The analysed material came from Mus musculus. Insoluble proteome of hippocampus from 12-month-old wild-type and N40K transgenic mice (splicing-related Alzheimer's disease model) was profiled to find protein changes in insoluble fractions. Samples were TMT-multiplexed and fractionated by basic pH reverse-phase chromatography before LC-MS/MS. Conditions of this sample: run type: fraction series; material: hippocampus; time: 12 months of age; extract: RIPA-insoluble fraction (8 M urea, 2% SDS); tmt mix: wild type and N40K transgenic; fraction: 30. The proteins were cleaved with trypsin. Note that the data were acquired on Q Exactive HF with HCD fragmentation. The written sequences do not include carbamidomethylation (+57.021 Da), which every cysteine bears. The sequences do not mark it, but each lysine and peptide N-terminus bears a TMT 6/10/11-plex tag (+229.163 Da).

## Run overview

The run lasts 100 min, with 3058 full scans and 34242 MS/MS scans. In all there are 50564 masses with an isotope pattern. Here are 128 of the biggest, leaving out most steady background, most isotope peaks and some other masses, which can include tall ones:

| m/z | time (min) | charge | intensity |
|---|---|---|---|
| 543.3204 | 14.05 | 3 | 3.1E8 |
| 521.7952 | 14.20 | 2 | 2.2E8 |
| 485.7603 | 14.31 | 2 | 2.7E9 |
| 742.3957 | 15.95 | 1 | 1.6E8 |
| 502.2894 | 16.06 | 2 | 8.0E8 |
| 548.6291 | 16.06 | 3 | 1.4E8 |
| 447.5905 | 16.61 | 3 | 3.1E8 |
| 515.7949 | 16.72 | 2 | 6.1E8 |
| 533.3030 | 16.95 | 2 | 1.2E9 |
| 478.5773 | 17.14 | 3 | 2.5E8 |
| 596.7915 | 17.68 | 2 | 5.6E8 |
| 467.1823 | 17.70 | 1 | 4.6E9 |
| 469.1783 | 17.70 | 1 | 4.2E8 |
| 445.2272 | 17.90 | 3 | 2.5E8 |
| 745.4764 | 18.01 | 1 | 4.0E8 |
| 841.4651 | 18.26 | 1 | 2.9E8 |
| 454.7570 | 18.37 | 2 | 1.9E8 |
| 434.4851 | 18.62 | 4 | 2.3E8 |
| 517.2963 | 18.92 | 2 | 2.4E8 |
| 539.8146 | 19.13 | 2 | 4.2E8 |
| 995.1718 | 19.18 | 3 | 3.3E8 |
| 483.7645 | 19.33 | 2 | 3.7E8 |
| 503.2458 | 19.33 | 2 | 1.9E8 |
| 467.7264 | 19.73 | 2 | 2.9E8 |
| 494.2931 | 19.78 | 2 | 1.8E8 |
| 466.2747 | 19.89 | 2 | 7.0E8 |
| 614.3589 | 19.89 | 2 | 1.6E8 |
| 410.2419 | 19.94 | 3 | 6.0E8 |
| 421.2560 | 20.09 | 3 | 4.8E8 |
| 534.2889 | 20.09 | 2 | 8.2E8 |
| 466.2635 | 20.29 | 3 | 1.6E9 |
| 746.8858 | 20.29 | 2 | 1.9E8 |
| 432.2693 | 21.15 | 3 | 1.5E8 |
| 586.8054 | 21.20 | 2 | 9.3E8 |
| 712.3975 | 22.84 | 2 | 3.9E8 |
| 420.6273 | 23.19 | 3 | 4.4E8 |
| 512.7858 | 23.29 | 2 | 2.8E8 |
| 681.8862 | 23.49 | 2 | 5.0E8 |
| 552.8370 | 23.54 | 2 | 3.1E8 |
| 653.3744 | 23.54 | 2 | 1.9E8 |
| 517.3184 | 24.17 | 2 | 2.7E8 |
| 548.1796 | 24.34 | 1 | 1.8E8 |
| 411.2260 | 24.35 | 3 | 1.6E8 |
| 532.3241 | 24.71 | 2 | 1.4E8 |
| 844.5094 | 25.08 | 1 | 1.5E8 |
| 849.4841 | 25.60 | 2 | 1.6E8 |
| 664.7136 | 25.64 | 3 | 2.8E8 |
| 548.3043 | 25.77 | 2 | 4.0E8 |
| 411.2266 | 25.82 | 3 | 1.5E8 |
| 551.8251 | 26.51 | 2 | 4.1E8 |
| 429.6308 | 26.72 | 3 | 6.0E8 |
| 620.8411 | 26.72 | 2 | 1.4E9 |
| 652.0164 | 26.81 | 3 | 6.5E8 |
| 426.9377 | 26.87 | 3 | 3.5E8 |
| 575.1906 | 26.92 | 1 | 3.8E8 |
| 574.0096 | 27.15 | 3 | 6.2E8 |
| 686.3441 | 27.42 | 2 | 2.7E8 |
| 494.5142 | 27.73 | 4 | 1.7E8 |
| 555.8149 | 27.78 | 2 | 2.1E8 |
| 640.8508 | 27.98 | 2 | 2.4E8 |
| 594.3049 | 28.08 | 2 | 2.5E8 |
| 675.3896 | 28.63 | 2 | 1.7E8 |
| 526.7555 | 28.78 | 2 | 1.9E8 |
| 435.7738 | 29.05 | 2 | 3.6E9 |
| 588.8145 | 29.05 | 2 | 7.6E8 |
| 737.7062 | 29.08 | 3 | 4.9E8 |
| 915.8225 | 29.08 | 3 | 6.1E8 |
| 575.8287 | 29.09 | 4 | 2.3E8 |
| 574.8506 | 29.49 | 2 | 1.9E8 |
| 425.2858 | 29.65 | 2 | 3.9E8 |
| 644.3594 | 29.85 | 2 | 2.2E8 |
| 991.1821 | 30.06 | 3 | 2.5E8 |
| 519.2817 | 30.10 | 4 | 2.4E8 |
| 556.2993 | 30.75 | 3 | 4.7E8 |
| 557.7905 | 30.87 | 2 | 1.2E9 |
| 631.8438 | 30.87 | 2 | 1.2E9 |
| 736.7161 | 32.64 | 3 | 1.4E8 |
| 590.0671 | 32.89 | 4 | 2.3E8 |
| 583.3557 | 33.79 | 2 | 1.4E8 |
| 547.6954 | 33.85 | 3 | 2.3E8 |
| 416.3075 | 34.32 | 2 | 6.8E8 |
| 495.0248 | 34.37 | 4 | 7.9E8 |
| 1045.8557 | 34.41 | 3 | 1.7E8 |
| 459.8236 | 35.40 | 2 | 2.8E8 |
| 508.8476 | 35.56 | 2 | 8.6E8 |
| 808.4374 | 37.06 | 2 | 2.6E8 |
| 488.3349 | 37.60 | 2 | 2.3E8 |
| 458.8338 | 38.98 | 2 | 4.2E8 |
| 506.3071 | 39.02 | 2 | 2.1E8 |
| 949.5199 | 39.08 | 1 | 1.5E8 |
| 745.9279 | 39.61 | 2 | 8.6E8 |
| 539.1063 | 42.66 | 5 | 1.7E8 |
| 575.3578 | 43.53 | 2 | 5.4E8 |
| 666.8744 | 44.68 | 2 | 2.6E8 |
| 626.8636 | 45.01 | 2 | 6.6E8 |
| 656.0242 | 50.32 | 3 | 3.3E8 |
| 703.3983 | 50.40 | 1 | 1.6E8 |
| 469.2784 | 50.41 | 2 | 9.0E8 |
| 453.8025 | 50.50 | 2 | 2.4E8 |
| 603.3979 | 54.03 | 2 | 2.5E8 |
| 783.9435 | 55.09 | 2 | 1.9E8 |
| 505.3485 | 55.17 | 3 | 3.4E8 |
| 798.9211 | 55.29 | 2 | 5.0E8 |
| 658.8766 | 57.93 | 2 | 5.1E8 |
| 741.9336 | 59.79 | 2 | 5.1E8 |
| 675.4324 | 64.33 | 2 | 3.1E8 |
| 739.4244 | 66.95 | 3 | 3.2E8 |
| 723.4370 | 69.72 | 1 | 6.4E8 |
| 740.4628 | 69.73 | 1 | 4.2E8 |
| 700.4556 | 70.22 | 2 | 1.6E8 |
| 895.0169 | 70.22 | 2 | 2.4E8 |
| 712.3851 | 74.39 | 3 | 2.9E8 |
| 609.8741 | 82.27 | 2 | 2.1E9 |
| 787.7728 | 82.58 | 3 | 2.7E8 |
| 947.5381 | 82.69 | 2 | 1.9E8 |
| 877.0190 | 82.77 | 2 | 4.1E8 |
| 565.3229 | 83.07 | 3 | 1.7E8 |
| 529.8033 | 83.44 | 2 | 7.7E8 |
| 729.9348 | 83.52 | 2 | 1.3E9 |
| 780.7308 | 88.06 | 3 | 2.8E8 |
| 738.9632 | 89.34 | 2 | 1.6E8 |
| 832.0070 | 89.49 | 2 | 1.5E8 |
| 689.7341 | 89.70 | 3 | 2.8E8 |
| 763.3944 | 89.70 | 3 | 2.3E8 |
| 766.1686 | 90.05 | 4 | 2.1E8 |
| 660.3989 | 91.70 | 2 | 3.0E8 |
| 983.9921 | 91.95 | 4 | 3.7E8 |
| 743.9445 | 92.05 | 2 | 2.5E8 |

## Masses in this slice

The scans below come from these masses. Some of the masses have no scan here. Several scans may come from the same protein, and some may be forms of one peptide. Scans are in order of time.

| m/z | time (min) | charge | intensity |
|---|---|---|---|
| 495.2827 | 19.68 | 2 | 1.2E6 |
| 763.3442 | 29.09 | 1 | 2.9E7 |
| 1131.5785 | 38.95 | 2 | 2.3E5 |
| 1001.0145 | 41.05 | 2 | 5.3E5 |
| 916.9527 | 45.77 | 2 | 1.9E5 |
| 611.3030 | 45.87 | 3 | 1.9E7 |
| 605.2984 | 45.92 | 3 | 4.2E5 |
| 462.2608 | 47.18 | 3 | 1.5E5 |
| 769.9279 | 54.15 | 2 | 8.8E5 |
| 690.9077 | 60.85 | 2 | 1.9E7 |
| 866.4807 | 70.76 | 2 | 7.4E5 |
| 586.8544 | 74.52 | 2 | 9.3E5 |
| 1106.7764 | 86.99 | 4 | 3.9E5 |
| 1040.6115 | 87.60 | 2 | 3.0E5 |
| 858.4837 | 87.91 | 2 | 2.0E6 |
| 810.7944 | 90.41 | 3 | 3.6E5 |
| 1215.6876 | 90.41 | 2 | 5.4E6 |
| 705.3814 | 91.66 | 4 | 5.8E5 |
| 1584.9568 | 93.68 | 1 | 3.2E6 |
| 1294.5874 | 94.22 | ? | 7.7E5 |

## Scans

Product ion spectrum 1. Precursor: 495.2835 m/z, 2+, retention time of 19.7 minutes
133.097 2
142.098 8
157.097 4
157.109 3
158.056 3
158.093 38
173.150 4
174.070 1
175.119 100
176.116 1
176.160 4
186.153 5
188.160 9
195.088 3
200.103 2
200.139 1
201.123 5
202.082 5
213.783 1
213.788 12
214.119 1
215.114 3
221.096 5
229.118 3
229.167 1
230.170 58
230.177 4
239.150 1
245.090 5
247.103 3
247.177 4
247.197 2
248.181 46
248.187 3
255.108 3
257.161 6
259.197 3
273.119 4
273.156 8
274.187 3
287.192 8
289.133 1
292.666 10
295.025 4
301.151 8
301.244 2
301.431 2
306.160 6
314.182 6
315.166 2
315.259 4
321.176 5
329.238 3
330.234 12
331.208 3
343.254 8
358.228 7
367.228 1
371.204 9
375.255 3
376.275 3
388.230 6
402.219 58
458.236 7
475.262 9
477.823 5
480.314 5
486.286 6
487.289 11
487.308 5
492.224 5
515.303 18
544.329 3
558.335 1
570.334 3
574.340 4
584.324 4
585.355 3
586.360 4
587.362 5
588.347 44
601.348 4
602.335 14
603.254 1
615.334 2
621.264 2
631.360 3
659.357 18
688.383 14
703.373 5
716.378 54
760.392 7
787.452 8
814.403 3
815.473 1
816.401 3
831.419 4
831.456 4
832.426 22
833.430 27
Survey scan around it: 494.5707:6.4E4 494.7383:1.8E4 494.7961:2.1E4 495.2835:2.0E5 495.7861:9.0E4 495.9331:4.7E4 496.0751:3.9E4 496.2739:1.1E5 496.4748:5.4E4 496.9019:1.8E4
Fragment ions: {"y1": 175.12, "y2": 274.19, "y3": 388.23, "y5": 588.35, "y6": 703.37, "b1": 287.19, "b2": 402.22, "b4": 602.34, "b5": 716.38, "y1-H2O": 157.11, "y1-NH3": 158.09, "y2-NH3": 257.16, "y3-NH3": 371.20, "y5-H2O": 570.33, "b4-H2O": 584.32, "a1": 259.20, "a4": 574.34, "a5": 688.38, "int TV": 201.12, "int VN": 214.12, "int TVN": 315.17, "whole tag": 230.17}
Putative peptide: GDTVNVR
Confidence: 0.99
Other candidates: -

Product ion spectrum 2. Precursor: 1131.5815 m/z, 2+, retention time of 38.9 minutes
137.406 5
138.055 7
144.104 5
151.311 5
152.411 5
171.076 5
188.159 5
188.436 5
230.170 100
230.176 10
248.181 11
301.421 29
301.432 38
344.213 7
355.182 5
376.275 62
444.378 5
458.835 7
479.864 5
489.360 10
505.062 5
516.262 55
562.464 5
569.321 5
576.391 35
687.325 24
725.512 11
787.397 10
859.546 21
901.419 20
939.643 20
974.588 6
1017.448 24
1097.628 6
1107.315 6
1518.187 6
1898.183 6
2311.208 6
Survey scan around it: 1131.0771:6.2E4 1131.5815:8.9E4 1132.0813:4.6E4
Fragment ions: {"y1": 376.28, "y2": 489.36, "y3": 576.39, "y6": 859.55, "b2": 344.21, "b4": 516.26, "b6": 687.33, "b8": 901.42, "whole tag": 230.17}
Putative peptide: GGGDGNVDDTGNNPSVSLK with an M+1 precursor
Confidence: 0.90
Other candidates: -

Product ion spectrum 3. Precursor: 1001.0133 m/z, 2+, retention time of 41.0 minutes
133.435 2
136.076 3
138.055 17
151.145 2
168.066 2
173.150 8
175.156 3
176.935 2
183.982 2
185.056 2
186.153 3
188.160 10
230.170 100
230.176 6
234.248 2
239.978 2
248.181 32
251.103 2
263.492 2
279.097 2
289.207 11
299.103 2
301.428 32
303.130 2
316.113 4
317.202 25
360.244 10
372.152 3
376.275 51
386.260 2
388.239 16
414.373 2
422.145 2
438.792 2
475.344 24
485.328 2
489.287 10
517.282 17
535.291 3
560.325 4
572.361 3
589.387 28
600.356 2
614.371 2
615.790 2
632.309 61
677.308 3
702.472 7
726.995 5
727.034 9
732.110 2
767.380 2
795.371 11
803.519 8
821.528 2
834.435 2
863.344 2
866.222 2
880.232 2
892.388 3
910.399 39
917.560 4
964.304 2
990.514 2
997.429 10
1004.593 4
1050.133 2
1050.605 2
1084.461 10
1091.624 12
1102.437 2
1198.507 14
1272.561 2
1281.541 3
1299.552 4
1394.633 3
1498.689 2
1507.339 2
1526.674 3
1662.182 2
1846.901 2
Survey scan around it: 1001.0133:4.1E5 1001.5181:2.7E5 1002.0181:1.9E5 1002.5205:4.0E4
Fragment ions: {"y1": 376.28, "y2": 475.34, "y3": 589.39, "y4": 702.47, "y5": 803.52, "y6": 917.56, "y7": 1004.59, "y8": 1091.62, "b1": 317.20, "b2": 388.24, "b3": 517.28, "b4": 632.31, "b5": 795.37, "b6": 910.40, "b7": 997.43, "b8": 1084.46, "b9": 1198.51, "b10": 1299.55, "b12": 1526.67, "y3-NH3": 572.36, "b6-H2O": 892.39, "b10-H2O": 1281.54, "b11-H2O": 1394.63, "a1": 289.21, "a2": 360.24, "a3": 489.29, "a5": 767.38, "a12": 1498.69, "int DY-CO": 251.10, "int DY": 279.10, "int SNT": 303.13, "int AED": 316.11, "imm Y": 136.08, "whole tag": 230.17}
Putative peptide: SAEDYN[+0.9840]SSNTLNVK
Confidence: 0.99
Other candidates: -

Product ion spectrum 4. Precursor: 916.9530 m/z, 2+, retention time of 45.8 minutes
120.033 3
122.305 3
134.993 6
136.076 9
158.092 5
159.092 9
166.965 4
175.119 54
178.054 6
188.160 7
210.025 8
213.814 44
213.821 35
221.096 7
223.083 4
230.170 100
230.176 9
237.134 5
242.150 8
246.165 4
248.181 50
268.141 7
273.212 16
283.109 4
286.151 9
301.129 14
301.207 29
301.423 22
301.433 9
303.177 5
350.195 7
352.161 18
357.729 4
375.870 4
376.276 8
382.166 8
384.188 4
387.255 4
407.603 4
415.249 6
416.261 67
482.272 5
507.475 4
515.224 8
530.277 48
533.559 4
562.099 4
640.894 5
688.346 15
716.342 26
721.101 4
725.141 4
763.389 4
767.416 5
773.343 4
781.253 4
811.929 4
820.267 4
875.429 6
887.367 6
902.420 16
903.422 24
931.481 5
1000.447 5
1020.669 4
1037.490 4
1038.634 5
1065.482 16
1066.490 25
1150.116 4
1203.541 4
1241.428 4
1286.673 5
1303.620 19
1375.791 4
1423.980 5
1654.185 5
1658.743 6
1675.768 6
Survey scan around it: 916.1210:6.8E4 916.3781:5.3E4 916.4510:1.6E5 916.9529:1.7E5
Fragment ions: {"y1": 175.12, "y2": 303.18, "y3": 416.26, "y6": 767.42, "b1": 301.21, "b2": 415.25, "b3": 530.28, "b5": 716.34, "b6": 902.42, "b7": 1065.48, "y1-NH3": 158.09, "y2-NH3": 286.15, "a1": 273.21, "a2": 387.26, "a5": 688.35, "a7": 1037.49, "int HVD": 352.16, "int YHVD": 515.22, "imm Y": 136.08, "imm W": 159.09, "whole tag": 230.17, "b6 13C": 903.42, "b7 13C": 1066.49}
Putative peptide: ANDGEWYHVDIQR with an M+1 precursor
Confidence: 0.99
Other candidates: -

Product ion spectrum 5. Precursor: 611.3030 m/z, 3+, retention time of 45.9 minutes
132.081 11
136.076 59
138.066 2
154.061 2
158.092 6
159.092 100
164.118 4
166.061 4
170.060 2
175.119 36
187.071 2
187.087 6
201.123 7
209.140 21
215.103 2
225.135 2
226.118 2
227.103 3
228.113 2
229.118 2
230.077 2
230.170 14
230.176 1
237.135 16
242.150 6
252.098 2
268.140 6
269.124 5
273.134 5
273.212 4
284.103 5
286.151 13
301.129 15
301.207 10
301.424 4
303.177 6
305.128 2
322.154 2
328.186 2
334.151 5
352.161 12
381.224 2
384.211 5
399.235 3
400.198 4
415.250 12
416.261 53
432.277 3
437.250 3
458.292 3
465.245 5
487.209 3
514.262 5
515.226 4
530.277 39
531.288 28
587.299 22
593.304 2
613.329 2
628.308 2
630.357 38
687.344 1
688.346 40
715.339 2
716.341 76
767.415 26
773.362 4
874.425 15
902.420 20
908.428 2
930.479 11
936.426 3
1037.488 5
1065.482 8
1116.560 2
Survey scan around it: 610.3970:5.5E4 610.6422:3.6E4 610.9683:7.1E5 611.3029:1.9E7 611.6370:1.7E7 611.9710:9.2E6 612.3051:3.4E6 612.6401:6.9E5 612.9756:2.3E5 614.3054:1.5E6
Fragment ions: {"y1": 175.12, "y2": 303.18, "y3": 416.26, "y4": 531.29, "y5": 630.36, "y6": 767.42, "y6++": 384.21, "y7": 930.48, "y8": 1116.56, "b1": 301.21, "b2": 415.25, "b3": 530.28, "b4": 587.30, "b5": 716.34, "b6": 902.42, "b7": 1065.48, "y1-NH3": 158.09, "y2-NH3": 286.15, "y3-NH3": 399.24, "y4-NH3": 514.26, "y5-NH3": 613.33, "a1": 273.21, "a5": 688.35, "a6": 874.43, "a7": 1037.49, "int GE": 187.07, "int DI-CO": 201.12, "int HV-CO": 209.14, "int VD": 215.10, "int DI": 229.12, "int ND": 230.08, "int HV": 237.14, "int IQ": 242.15, "int YH-CO": 273.13, "int YH": 301.13, "int VDI": 328.19, "int HVD": 352.16, "int YHV": 400.20, "int HVDI": 465.25, "int WYH": 487.21, "int YHVD": 515.23, "imm Y": 136.08, "imm W": 159.09, "whole tag": 230.17}
Putative peptide: ANDGEWYHVDIQR
Confidence: 0.99
Other candidates: -

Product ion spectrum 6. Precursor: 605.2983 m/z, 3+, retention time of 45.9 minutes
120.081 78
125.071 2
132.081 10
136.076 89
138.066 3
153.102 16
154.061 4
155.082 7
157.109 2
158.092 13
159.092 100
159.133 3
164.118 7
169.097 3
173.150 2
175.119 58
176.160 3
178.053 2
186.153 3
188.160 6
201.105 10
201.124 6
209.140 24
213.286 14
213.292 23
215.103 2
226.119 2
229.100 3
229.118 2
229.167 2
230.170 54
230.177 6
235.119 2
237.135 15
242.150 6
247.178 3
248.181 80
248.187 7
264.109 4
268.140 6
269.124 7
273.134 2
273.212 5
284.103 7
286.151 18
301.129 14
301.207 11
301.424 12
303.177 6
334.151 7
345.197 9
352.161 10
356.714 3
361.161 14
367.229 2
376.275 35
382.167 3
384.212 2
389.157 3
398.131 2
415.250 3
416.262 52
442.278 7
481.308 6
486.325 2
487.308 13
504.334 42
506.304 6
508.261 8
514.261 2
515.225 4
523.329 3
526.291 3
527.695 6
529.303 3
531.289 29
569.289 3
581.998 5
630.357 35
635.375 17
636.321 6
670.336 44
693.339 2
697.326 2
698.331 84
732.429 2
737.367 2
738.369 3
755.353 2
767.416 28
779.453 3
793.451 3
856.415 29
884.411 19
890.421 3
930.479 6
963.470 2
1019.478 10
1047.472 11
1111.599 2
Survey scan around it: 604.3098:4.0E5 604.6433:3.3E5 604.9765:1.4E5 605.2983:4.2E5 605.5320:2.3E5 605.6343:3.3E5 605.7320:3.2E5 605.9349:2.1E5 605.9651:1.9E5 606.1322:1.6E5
Relative to scan 5, this peptide measures about 18.01 Da lighter. Recurring here: that scan's y1, y2, y3, y4, y5, y6, y6++ and y7. Shifted by that mass: that scan's b4 to 569.29, b5 to 698.33, b6 to 884.41, b7 to 1047.47.
Fragment ions: {"y1": 175.12, "y2": 303.18, "y3": 416.26, "y4": 531.29, "y5": 630.36, "y6": 767.42, "y6++": 384.21, "y7": 930.48, "b1": 301.21, "b2": 415.25, "b4": 569.29, "b5": 698.33, "b6": 884.41, "b7": 1047.47, "y1-H2O": 157.11, "y1-NH3": 158.09, "y2-NH3": 286.15, "y4-NH3": 514.26, "a1": 273.21, "a5": 670.34, "a6": 856.42, "a7": 1019.48, "int DI-CO": 201.12, "int HV-CO": 209.14, "int VD": 215.10, "int DI": 229.12, "int HV": 237.14, "int IQ": 242.15, "int YH-CO": 273.13, "int YH": 301.13, "int HVD": 352.16, "int ND[-18.0106]GE": 398.13, "int YHVD": 515.23, "imm Y": 136.08, "imm W": 159.09, "whole tag": 230.17}
Putative peptide: AND[-18.0106]GEWYHVDIQR
Confidence: 0.85
Other candidates: -

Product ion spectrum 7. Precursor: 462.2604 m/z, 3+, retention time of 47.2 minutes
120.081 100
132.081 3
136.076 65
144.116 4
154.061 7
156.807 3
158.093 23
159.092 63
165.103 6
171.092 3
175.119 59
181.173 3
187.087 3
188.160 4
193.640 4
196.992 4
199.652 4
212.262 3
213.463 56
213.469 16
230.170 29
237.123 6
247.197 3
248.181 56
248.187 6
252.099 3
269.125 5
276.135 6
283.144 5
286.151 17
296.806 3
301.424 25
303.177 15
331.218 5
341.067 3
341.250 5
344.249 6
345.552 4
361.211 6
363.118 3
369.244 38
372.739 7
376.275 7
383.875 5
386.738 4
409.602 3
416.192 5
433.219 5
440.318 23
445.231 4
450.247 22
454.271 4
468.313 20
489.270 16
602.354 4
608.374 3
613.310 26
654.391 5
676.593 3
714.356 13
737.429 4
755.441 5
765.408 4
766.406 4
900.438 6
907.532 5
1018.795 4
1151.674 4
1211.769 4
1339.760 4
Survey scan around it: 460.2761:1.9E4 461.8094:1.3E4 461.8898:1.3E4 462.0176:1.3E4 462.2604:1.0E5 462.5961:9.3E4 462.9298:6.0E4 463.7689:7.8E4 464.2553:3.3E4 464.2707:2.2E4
Fragment ions: {"y1": 175.12, "y2": 303.18, "y3": 450.25, "y4": 613.31, "y5": 714.36, "y6": 900.44, "b1++": 193.64, "b4++": 386.74, "y1-NH3": 158.09, "y2-NH3": 286.15, "y3-NH3": 433.22, "b2-NH3": 468.31, "b3-NH3": 654.39, "b4-NH3": 755.44, "int FQ": 276.14, "imm F": 120.08, "imm Y": 136.08, "imm W": 159.09, "whole tag": 230.17}
Putative peptide: RVWTYFQR
Confidence: 0.99
Other candidates: -

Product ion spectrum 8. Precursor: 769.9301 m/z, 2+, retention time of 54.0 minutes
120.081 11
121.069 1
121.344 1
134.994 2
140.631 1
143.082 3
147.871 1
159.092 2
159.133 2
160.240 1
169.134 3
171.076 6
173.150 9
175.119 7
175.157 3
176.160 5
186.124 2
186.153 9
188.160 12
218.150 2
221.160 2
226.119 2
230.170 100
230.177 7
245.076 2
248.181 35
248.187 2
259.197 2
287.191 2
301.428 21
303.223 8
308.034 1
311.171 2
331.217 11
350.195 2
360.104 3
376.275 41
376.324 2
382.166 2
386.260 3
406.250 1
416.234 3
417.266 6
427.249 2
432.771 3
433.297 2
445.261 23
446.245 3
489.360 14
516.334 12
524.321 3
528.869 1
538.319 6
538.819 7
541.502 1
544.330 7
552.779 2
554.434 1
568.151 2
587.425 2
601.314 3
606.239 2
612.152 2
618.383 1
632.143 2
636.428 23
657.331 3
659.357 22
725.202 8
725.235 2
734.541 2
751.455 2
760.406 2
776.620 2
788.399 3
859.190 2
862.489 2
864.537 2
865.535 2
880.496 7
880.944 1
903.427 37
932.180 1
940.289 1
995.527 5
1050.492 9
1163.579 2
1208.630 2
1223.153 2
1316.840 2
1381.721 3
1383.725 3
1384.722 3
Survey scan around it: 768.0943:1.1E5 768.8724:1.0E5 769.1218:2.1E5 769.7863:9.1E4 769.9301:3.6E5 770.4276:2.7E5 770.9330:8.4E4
Fragment ions: {"y1": 376.28, "y2": 489.36, "y3": 636.43, "y4": 751.46, "y5": 880.50, "y6": 995.53, "y8": 1208.63, "b1": 331.22, "b2": 445.26, "b3": 544.33, "b4": 659.36, "b5": 788.40, "b6": 903.43, "b7": 1050.49, "b8": 1163.58, "y5-H2O": 862.49, "b2-H2O": 427.25, "a1": 303.22, "a2": 417.27, "a3": 516.33, "a5": 760.41, "int DE": 245.08, "int DED": 360.10, "imm F": 120.08, "whole tag": 230.17}
Putative peptide: TNVDEDFIK
Confidence: 0.99
Other candidates: -

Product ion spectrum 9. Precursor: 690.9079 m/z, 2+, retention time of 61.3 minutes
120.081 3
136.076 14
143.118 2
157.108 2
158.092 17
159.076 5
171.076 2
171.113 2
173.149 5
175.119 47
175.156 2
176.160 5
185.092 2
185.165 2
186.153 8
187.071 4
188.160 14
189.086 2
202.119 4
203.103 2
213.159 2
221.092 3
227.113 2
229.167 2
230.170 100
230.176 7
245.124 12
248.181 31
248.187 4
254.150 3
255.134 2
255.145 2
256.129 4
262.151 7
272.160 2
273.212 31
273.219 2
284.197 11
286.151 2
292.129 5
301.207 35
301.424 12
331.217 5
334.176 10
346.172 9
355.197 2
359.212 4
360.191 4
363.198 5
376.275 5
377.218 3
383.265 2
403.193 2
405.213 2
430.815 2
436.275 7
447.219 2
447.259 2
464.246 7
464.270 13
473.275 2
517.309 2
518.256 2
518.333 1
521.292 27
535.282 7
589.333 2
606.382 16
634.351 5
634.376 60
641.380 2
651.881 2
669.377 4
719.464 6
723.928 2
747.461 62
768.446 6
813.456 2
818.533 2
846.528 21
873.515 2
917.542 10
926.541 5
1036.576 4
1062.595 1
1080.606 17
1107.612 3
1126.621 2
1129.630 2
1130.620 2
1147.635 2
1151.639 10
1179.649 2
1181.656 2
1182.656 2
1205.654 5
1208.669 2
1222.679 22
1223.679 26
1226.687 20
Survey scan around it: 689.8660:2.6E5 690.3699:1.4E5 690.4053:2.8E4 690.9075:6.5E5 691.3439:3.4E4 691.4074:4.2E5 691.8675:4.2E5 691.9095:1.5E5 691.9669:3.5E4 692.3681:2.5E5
Fragment ions: {"y1": 175.12, "y2": 262.15, "y3": 363.20, "y4": 464.25, "y5": 535.28, "y6": 634.35, "y9": 917.54, "y10": 1080.61, "b1": 301.21, "b2": 464.27, "b3": 521.29, "b4": 634.38, "b5": 747.46, "b6": 846.53, "y1-H2O": 157.11, "y1-NH3": 158.09, "y2-NH3": 245.12, "y3-NH3": 346.17, "y4-NH3": 447.22, "y5-NH3": 518.26, "y10-H2O": 1062.60, "a1": 273.21, "a2": 436.28, "a4": 606.38, "a5": 719.46, "a6": 818.53, "int GL-CO": 143.12, "int TS-H2O": 171.08, "int GL": 171.11, "int TT-H2O": 185.09, "int LV-CO": 185.17, "int TS": 189.09, "int TT": 203.10, "int LV": 213.16, "int YG": 221.09, "int VAT-H2O": 254.15, "int VAT": 272.16, "int GLL": 284.20, "int YGL": 334.18, "int GLLV": 383.27, "int YGLL": 447.26, "imm Y": 136.08, "whole tag": 230.17}
Putative peptide: AYGLLVATTSR
Confidence: 0.99
Other candidates: -

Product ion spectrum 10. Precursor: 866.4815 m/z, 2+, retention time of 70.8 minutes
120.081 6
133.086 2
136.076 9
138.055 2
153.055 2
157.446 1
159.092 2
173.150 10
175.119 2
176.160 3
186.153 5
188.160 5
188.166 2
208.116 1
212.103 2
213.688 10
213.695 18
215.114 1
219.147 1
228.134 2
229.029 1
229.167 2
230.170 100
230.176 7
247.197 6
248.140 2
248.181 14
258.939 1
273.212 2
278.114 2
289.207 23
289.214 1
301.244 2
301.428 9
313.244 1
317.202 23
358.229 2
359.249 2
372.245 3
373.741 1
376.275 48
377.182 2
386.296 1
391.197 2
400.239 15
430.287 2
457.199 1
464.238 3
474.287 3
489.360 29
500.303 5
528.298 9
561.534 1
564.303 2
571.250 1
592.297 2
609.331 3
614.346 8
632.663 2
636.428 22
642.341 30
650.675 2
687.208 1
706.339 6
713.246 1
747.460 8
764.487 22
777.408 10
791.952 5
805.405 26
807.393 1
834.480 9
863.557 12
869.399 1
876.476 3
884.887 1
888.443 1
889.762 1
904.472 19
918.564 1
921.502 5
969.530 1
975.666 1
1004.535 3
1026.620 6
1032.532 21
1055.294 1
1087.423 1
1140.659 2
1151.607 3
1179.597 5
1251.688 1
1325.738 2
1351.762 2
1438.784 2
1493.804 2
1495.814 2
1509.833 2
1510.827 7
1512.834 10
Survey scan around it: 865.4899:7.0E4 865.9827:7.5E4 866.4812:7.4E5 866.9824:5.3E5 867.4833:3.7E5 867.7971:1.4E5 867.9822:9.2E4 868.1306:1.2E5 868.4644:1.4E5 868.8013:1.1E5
Fragment ions: {"y1": 376.28, "y2": 489.36, "y3": 636.43, "y4": 764.49, "y5": 863.56, "y6": 1026.62, "y7": 1140.66, "b1": 317.20, "b2": 464.24, "b3": 592.30, "b4": 706.34, "b5": 869.40, "y1-NH3": 359.25, "y4-NH3": 747.46, "y8-NH3": 1251.69, "y9-CH4SO": 1351.76, "b2-CH4SO": 400.24, "b3-CH4SO": 528.30, "b4-CH4SO": 642.34, "b5-CH4SO": 805.41, "b6-CH4SO": 904.47, "b7-CH4SO": 1032.53, "b8-CH4SO": 1179.60, "a1": 289.21, "a3": 564.30, "parent-CH4SO++": 834.48, "int NYV": 377.18, "int YVQ": 391.20, "imm F": 120.08, "imm Y": 136.08, "whole tag": 230.17}
Putative peptide: SM[+15.9949]QNYVQFLK
Confidence: 0.99
Other candidates: -

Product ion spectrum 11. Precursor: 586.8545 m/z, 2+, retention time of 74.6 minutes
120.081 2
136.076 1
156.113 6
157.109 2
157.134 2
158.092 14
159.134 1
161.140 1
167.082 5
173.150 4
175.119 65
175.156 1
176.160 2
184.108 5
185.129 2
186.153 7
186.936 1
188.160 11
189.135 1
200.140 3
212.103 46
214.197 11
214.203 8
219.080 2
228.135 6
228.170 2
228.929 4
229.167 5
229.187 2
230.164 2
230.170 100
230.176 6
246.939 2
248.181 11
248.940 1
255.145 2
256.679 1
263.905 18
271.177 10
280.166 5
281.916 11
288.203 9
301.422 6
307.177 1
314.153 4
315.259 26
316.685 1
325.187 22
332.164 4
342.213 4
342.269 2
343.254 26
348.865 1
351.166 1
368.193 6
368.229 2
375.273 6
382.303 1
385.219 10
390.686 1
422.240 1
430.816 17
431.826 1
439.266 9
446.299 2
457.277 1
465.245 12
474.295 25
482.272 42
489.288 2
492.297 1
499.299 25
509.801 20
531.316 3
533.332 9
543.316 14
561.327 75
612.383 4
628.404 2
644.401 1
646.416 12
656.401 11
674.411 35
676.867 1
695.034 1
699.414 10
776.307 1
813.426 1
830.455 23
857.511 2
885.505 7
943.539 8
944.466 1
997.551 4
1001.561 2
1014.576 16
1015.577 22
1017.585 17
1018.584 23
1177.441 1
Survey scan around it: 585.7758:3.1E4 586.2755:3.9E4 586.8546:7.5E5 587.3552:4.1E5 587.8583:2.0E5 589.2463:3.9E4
Fragment ions: {"y1": 175.12, "y2": 288.20, "y4": 499.30, "y5": 612.38, "y6": 699.41, "y7": 830.46, "b1": 343.25, "b2": 474.30, "b3": 561.33, "b4": 674.41, "b6": 885.51, "y1-H2O": 157.11, "y1-NH3": 158.09, "y2-NH3": 271.18, "y3-NH3": 385.22, "y4-NH3": 482.27, "y7-NH3": 813.43, "b3-H2O": 543.32, "b4-H2O": 656.40, "a1": 315.26, "a2": 446.30, "a3": 533.33, "a4": 646.42, "a6": 857.51, "int PN-CO": 184.11, "int NL-CO": 200.14, "int PN": 212.10, "int MS": 219.08, "int NL": 228.14, "int MSI-H2O": 314.15, "int IPN": 325.19, "int MSI": 332.16, "whole tag": 230.17}
Putative peptide: IMSIPNLR
Confidence: 0.99
Other candidates: -

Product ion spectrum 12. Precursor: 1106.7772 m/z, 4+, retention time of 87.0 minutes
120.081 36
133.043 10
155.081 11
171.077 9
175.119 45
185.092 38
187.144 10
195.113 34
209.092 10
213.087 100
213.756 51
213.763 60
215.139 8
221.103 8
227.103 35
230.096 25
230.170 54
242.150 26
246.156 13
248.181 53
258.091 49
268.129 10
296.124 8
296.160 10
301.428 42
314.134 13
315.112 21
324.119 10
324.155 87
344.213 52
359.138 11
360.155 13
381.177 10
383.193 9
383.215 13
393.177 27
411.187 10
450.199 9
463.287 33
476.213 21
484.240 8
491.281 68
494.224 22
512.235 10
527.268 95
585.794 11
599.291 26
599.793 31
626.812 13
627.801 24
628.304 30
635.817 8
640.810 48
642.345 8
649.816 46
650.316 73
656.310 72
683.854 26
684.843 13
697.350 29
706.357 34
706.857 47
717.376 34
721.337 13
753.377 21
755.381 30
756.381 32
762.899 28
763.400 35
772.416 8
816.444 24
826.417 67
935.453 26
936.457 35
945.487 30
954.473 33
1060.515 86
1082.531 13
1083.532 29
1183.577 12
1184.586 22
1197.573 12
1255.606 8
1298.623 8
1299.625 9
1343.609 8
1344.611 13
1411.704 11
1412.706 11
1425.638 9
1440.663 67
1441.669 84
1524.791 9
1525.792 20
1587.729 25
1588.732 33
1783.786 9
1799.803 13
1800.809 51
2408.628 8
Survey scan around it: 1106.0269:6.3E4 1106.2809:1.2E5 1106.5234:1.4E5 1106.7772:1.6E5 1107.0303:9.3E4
Fragment ions: {"y1": 175.12, "y2": 246.16, "y3": 383.22, "y5": 527.27, "y6": 656.31, "y7": 755.38, "y8": 826.42, "y9": 954.47, "y10": 1082.53, "y11": 1183.58, "y12": 1343.61, "y13": 1440.66, "y14": 1587.73, "y16": 1799.80, "b1": 344.21, "b2": 491.28, "b4": 717.38, "b5": 816.44, "b6": 945.49, "b7": 1060.52, "b8": 1197.57, "b8++": 599.29, "b9": 1298.62, "b9++": 649.82, "b10": 1411.70, "b10++": 706.36, "b11": 1524.79, "b11++": 762.90, "b14++": 935.45, "y9-H2O": 936.46, "b9-H2O++": 640.81, "b10-H2O++": 697.35, "a2": 463.29, "int GP": 155.08, "int PD-CO": 185.09, "int TL-CO": 187.14, "int PP": 195.11, "int PE-H2O": 209.09, "int PD": 213.09, "int TL": 215.14, "int PE": 227.10, "int PC-CO": 230.10, "int IQ": 242.15, "int PC": 258.09, "int PES-H2O": 296.12, "int PES": 314.13, "int CGP": 315.11, "int PPE": 324.16, "int PCT": 359.14, "int PDF": 360.16, "int GPPE": 381.18, "int PPES": 411.19, "int PPEST": 512.24, "imm F": 120.08, "imm C(cam)": 133.04, "whole tag": 230.17, "b8++ 13C": 599.79, "b9++ 13C": 650.32, "b10++ 13C": 706.86, "y7 13C": 756.38, "b11++ 13C": 763.40, "y10 13C": 1083.53, "y11 13C": 1184.59, "b9 13C": 1299.63, "y12 13C": 1344.61, "b10 13C": 1412.71, "y13 13C": 1441.67, "b11 13C": 1525.79, "y14 13C": 1588.73, "y16 13C": 1800.81}
Putative peptide: NFPEVEDHTLIQCGPPESTLQPDFPCTQQAVEGSHAR with an M+3 precursor
Confidence: 0.95
Other candidates: -

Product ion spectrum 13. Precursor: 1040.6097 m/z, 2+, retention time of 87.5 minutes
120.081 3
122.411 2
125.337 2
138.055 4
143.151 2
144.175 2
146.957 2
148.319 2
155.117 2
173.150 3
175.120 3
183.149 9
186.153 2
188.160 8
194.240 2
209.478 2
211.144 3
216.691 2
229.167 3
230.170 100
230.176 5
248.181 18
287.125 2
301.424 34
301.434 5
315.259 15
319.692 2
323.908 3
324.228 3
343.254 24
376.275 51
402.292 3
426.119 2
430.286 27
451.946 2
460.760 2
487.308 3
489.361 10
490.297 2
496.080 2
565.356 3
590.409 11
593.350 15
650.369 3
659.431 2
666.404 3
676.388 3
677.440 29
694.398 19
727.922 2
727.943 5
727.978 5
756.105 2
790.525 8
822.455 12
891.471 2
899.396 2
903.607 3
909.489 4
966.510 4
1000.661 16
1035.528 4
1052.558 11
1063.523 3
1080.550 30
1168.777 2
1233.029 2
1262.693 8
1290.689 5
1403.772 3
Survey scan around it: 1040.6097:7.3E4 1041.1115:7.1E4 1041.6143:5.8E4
Fragment ions: {"y1": 376.28, "y2": 489.36, "y3": 590.41, "y4": 677.44, "y5": 790.53, "y6": 903.61, "y7": 1000.66, "b1": 343.25, "b2": 430.29, "b3": 593.35, "b4": 694.40, "b5": 822.46, "b6": 909.49, "b7": 966.51, "b8": 1080.55, "b10": 1290.69, "b11": 1403.77, "y4-H2O": 659.43, "b4-H2O": 676.39, "b6-H2O": 891.47, "b8-NH3": 1063.52, "a1": 315.26, "a2": 402.29, "a3": 565.36, "a4": 666.40, "a8": 1052.56, "a10": 1262.69, "int PL-CO": 183.15, "int PL": 211.14, "int PLI": 324.23, "whole tag": 230.17}
Putative peptide: LSYTQSGNPLISTIK
Confidence: 0.99
Other candidates: -

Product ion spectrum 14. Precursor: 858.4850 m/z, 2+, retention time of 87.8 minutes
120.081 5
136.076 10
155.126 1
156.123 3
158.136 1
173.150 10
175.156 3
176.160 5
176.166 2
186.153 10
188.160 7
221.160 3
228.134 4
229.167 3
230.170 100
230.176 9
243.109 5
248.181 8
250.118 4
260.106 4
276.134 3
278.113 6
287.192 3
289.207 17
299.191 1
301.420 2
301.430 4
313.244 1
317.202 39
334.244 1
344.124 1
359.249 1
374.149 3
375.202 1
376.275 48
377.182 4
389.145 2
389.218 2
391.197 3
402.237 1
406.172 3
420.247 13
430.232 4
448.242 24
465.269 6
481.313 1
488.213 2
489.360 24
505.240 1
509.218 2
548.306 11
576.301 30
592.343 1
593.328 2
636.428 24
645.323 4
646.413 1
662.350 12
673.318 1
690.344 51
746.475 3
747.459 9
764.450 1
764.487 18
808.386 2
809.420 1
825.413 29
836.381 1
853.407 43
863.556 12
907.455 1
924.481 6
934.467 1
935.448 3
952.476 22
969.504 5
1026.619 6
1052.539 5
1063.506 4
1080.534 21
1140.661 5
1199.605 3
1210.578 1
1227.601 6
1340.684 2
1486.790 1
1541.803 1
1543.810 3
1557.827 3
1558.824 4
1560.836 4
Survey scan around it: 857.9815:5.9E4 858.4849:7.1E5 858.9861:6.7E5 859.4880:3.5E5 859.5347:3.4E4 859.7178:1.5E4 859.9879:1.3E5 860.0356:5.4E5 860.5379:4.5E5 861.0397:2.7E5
Relative to scan 10, the neutral mass is about 15.99 Da lighter. Shared peaks include scan 10's b1, y1, y2, y3, y4, y5, y6 and y7. Moved by the same mass: scan 10's b2 to 448.24, b3 to 576.30, b4 to 690.34, b5 to 853.41.
Fragment ions: {"y1": 376.28, "y2": 489.36, "y3": 636.43, "y4": 764.49, "y5": 863.56, "y6": 1026.62, "y7": 1140.66, "b1": 317.20, "b2": 448.24, "b3": 576.30, "b4": 690.34, "b5": 853.41, "b6": 952.48, "b7": 1080.53, "b8": 1227.60, "b9": 1340.68, "y1-NH3": 359.25, "y4-H2O": 746.48, "y4-NH3": 747.46, "b2-H2O": 430.23, "b4-NH3": 673.32, "b5-NH3": 836.38, "b6-H2O": 934.47, "b6-NH3": 935.45, "b7-NH3": 1063.51, "b8-NH3": 1210.58, "a1": 289.21, "a2": 420.25, "a3": 548.31, "a4": 662.35, "a5": 825.41, "a6": 924.48, "a7": 1052.54, "a8": 1199.61, "int VQ": 228.13, "int QN": 243.11, "int NY-CO": 250.12, "int MQ": 260.11, "int QF": 276.13, "int NY": 278.11, "int MQN": 374.15, "int VQF": 375.20, "int NYV": 377.18, "int QFL": 389.22, "int YVQ": 391.20, "int QNY": 406.17, "int QNYV": 505.24, "imm F": 120.08, "imm Y": 136.08, "whole tag": 230.17}
Putative peptide: SMQNYVQFLK
Confidence: 0.99
Other candidates: -

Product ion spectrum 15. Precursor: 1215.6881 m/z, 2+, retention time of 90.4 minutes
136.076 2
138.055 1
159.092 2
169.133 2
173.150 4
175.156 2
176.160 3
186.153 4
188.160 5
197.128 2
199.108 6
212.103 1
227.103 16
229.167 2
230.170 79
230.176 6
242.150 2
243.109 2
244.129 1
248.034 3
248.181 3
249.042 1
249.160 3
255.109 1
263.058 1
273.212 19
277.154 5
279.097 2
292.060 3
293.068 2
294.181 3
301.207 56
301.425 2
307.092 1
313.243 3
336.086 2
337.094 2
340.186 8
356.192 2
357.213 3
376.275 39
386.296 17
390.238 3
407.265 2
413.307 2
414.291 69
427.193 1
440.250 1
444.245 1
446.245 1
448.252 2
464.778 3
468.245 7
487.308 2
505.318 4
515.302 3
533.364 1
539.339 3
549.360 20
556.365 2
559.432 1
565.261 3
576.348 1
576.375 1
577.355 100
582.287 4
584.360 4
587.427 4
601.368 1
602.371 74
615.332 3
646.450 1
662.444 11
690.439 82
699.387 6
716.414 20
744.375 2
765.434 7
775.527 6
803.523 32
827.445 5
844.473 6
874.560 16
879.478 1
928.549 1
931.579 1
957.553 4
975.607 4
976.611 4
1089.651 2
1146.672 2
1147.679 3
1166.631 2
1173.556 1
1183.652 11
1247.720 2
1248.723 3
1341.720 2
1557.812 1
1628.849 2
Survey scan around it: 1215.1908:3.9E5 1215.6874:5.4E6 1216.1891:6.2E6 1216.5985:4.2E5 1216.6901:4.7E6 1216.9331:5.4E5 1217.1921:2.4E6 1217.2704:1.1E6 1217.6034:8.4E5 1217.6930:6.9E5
Fragment ions: {"y1": 376.28, "y2": 505.32, "y3": 602.37, "y4": 716.41, "y5": 844.47, "y6": 957.55, "y8": 1183.65, "y10": 1341.72, "b1": 301.21, "b2": 414.29, "b3": 577.36, "b4": 690.44, "b5": 803.52, "b6": 874.56, "b7": 975.61, "b8": 1089.65, "b9": 1146.67, "b10": 1247.72, "y2-H2O": 487.31, "y3-H2O": 584.36, "y4-NH3": 699.39, "y5-NH3": 827.45, "y8-NH3": 1166.63, "a1": 273.21, "a2": 386.30, "a3": 549.36, "a4": 662.44, "a5": 775.53, "int TP": 199.11, "int NP": 212.10, "int PE": 227.10, "int LQ": 242.15, "int QN": 243.11, "int LY-CO": 249.16, "int LY": 277.15, "int PEL": 340.19, "int LQN": 356.19, "int LYL": 390.24, "int PELQ": 468.25, "int PELQN": 582.29, "imm Y": 136.08, "whole tag": 230.17, "b7 13C": 976.61, "b9 13C": 1147.68, "b10 13C": 1248.72}
Putative peptide: ALYLIATNGTPELQNPEK
Confidence: 0.99
Other candidates: -

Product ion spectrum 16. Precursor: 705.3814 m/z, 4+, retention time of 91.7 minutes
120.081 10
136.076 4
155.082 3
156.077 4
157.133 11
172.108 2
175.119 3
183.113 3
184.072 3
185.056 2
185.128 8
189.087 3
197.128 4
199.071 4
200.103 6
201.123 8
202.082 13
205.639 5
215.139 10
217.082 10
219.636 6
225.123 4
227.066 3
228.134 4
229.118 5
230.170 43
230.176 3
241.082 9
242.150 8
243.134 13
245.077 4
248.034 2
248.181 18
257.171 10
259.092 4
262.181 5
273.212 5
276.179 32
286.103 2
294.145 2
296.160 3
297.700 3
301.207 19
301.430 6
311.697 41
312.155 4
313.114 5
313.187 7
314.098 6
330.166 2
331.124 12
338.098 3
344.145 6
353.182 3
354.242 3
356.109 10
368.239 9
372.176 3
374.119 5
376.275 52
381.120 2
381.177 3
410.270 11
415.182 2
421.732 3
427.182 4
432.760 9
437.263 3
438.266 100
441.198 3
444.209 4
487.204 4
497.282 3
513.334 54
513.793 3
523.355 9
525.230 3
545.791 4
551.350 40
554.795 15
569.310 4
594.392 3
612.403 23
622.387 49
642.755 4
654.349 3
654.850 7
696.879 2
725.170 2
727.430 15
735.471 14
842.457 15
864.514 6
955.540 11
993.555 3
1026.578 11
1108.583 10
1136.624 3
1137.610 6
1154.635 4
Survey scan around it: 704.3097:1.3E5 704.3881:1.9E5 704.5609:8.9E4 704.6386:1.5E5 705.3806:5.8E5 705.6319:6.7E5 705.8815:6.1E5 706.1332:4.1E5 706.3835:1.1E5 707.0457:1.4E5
Fragment ions: {"y1": 376.28, "y2": 513.33, "y2++": 257.17, "y3": 612.40, "y4": 727.43, "y5": 842.46, "y5++": 421.73, "y6": 955.54, "y7": 1026.58, "y7++": 513.79, "y8": 1154.64, "b1": 301.21, "b2": 438.27, "b2++": 219.64, "b3": 551.35, "b3++": 276.18, "b4": 622.39, "b4++": 311.70, "b5": 735.47, "b5++": 368.24, "b6": 864.51, "b6++": 432.76, "b7": 993.56, "b7++": 497.28, "b8": 1108.58, "b8++": 554.80, "y3-H2O": 594.39, "y8-H2O": 1136.62, "y8-NH3": 1137.61, "y8-NH3++": 569.31, "b8-H2O++": 545.79, "a1": 273.21, "a2": 410.27, "a3": 523.36, "int LA-CO": 157.13, "int QA-CO": 172.11, "int NS-H2O": 184.07, "int LA": 185.13, "int SE-CO": 189.09, "int SE-H2O": 199.07, "int QA": 200.10, "int DL-CO": 201.12, "int NS": 202.08, "int LE-CO": 215.14, "int SE": 217.08, "int LE-H2O": 225.12, "int ED-H2O": 227.07, "int LN": 228.13, "int DL": 229.12, "int EE-H2O": 241.08, "int IQ": 242.15, "int LE": 243.13, "int ED": 245.08, "int EE": 259.09, "int SEI-H2O": 312.16, "int NSE-H2O": 313.11, "int IQA": 313.19, "int SEI": 330.17, "int NSE": 331.12, "int LDD": 344.15, "int EED-H2O": 356.11, "int LEE": 372.18, "int EED": 374.12, "int ALDD": 415.18, "int LNSE": 444.21, "int LEED": 487.20, "whole tag": 230.17}
Putative peptide: AHLALEEDLNSEIQALDDVHK
Confidence: 0.99
Other candidates: -

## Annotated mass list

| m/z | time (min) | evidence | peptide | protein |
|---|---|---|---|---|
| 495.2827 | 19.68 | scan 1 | GDTVNVR | Odf2 |
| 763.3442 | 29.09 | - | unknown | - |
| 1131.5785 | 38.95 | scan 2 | GGGDGNVDDTGNNPSVSLK with an M+1 precursor | Atrx |
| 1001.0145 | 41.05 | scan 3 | SAEDYN[+0.9840]SSNTLNVK | Pak1 |
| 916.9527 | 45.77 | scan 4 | ANDGEWYHVDIQR with an M+1 precursor | Nrxn3 |
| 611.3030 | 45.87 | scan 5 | ANDGEWYHVDIQR | Nrxn3 |
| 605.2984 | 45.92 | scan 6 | AND[-18.0106]GEWYHVDIQR | Nrxn3 |
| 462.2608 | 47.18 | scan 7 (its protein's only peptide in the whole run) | RVWTYFQR | Enpp2 (rests on one peptide) |
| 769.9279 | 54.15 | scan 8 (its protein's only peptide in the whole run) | TNVDEDFIK | Epg5 (rests on one peptide) |
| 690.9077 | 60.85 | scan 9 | AYGLLVATTSR | Nrxn3 |
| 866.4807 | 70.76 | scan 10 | SM[+15.9949]QNYVQFLK | Odf2 |
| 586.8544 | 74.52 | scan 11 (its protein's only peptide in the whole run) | IMSIPNLR | Dctn4 (rests on one peptide) |
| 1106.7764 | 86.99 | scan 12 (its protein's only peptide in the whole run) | NFPEVEDHTLIQCGPPESTLQPDFPCTQQAVEGSHAR with an M+3 precursor | Epg5 (rests on one peptide) |
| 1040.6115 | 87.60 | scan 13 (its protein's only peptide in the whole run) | LSYTQSGNPLISTIK | Dop1b (rests on one peptide) |
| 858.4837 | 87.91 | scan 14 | SMQNYVQFLK | Odf2 |
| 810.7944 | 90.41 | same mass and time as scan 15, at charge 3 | ALYLIATNGTPELQNPEK | Pak1 (or a close relative) |
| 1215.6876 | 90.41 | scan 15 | ALYLIATNGTPELQNPEK | Pak1 (or a close relative) |
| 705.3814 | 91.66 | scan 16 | AHLALEEDLNSEIQALDDVHK | Atrx |
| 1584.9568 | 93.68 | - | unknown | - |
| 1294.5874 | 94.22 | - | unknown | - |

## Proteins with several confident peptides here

- Scans 1, 10 and 14: 2 peptides of Outer dense fiber protein 2 (Odf2, A3KGV1). These scans cover residues 50-56 and 792-801 of its 830 residues.
- Scans 2 and 16: 2 peptides of Transcriptional regulator ATRX (Atrx, Q61687). These scans cover residues 406-426 and 1947-1965 of its 2476 residues.
- Scans 3 and 15: 2 peptides of Serine/threonine-protein kinase PAK 1 (Pak1, O88643). These scans cover residues 149-162 and 472-489 of its 545 residues. 1 of the peptides could also come from a close relative.
- Scans 4, 5, 6 and 9: 2 peptides of Neurexin-3 (Nrxn3, Q6P9K9). These scans cover residues 537-549 and 718-728 of its 1571 residues.
- Scans 8 and 12: 2 peptides of Ectopic P granules protein 5 homolog (Epg5, Q80TA9). These scans cover residues 134-170 and 783-791 of its 2572 residues.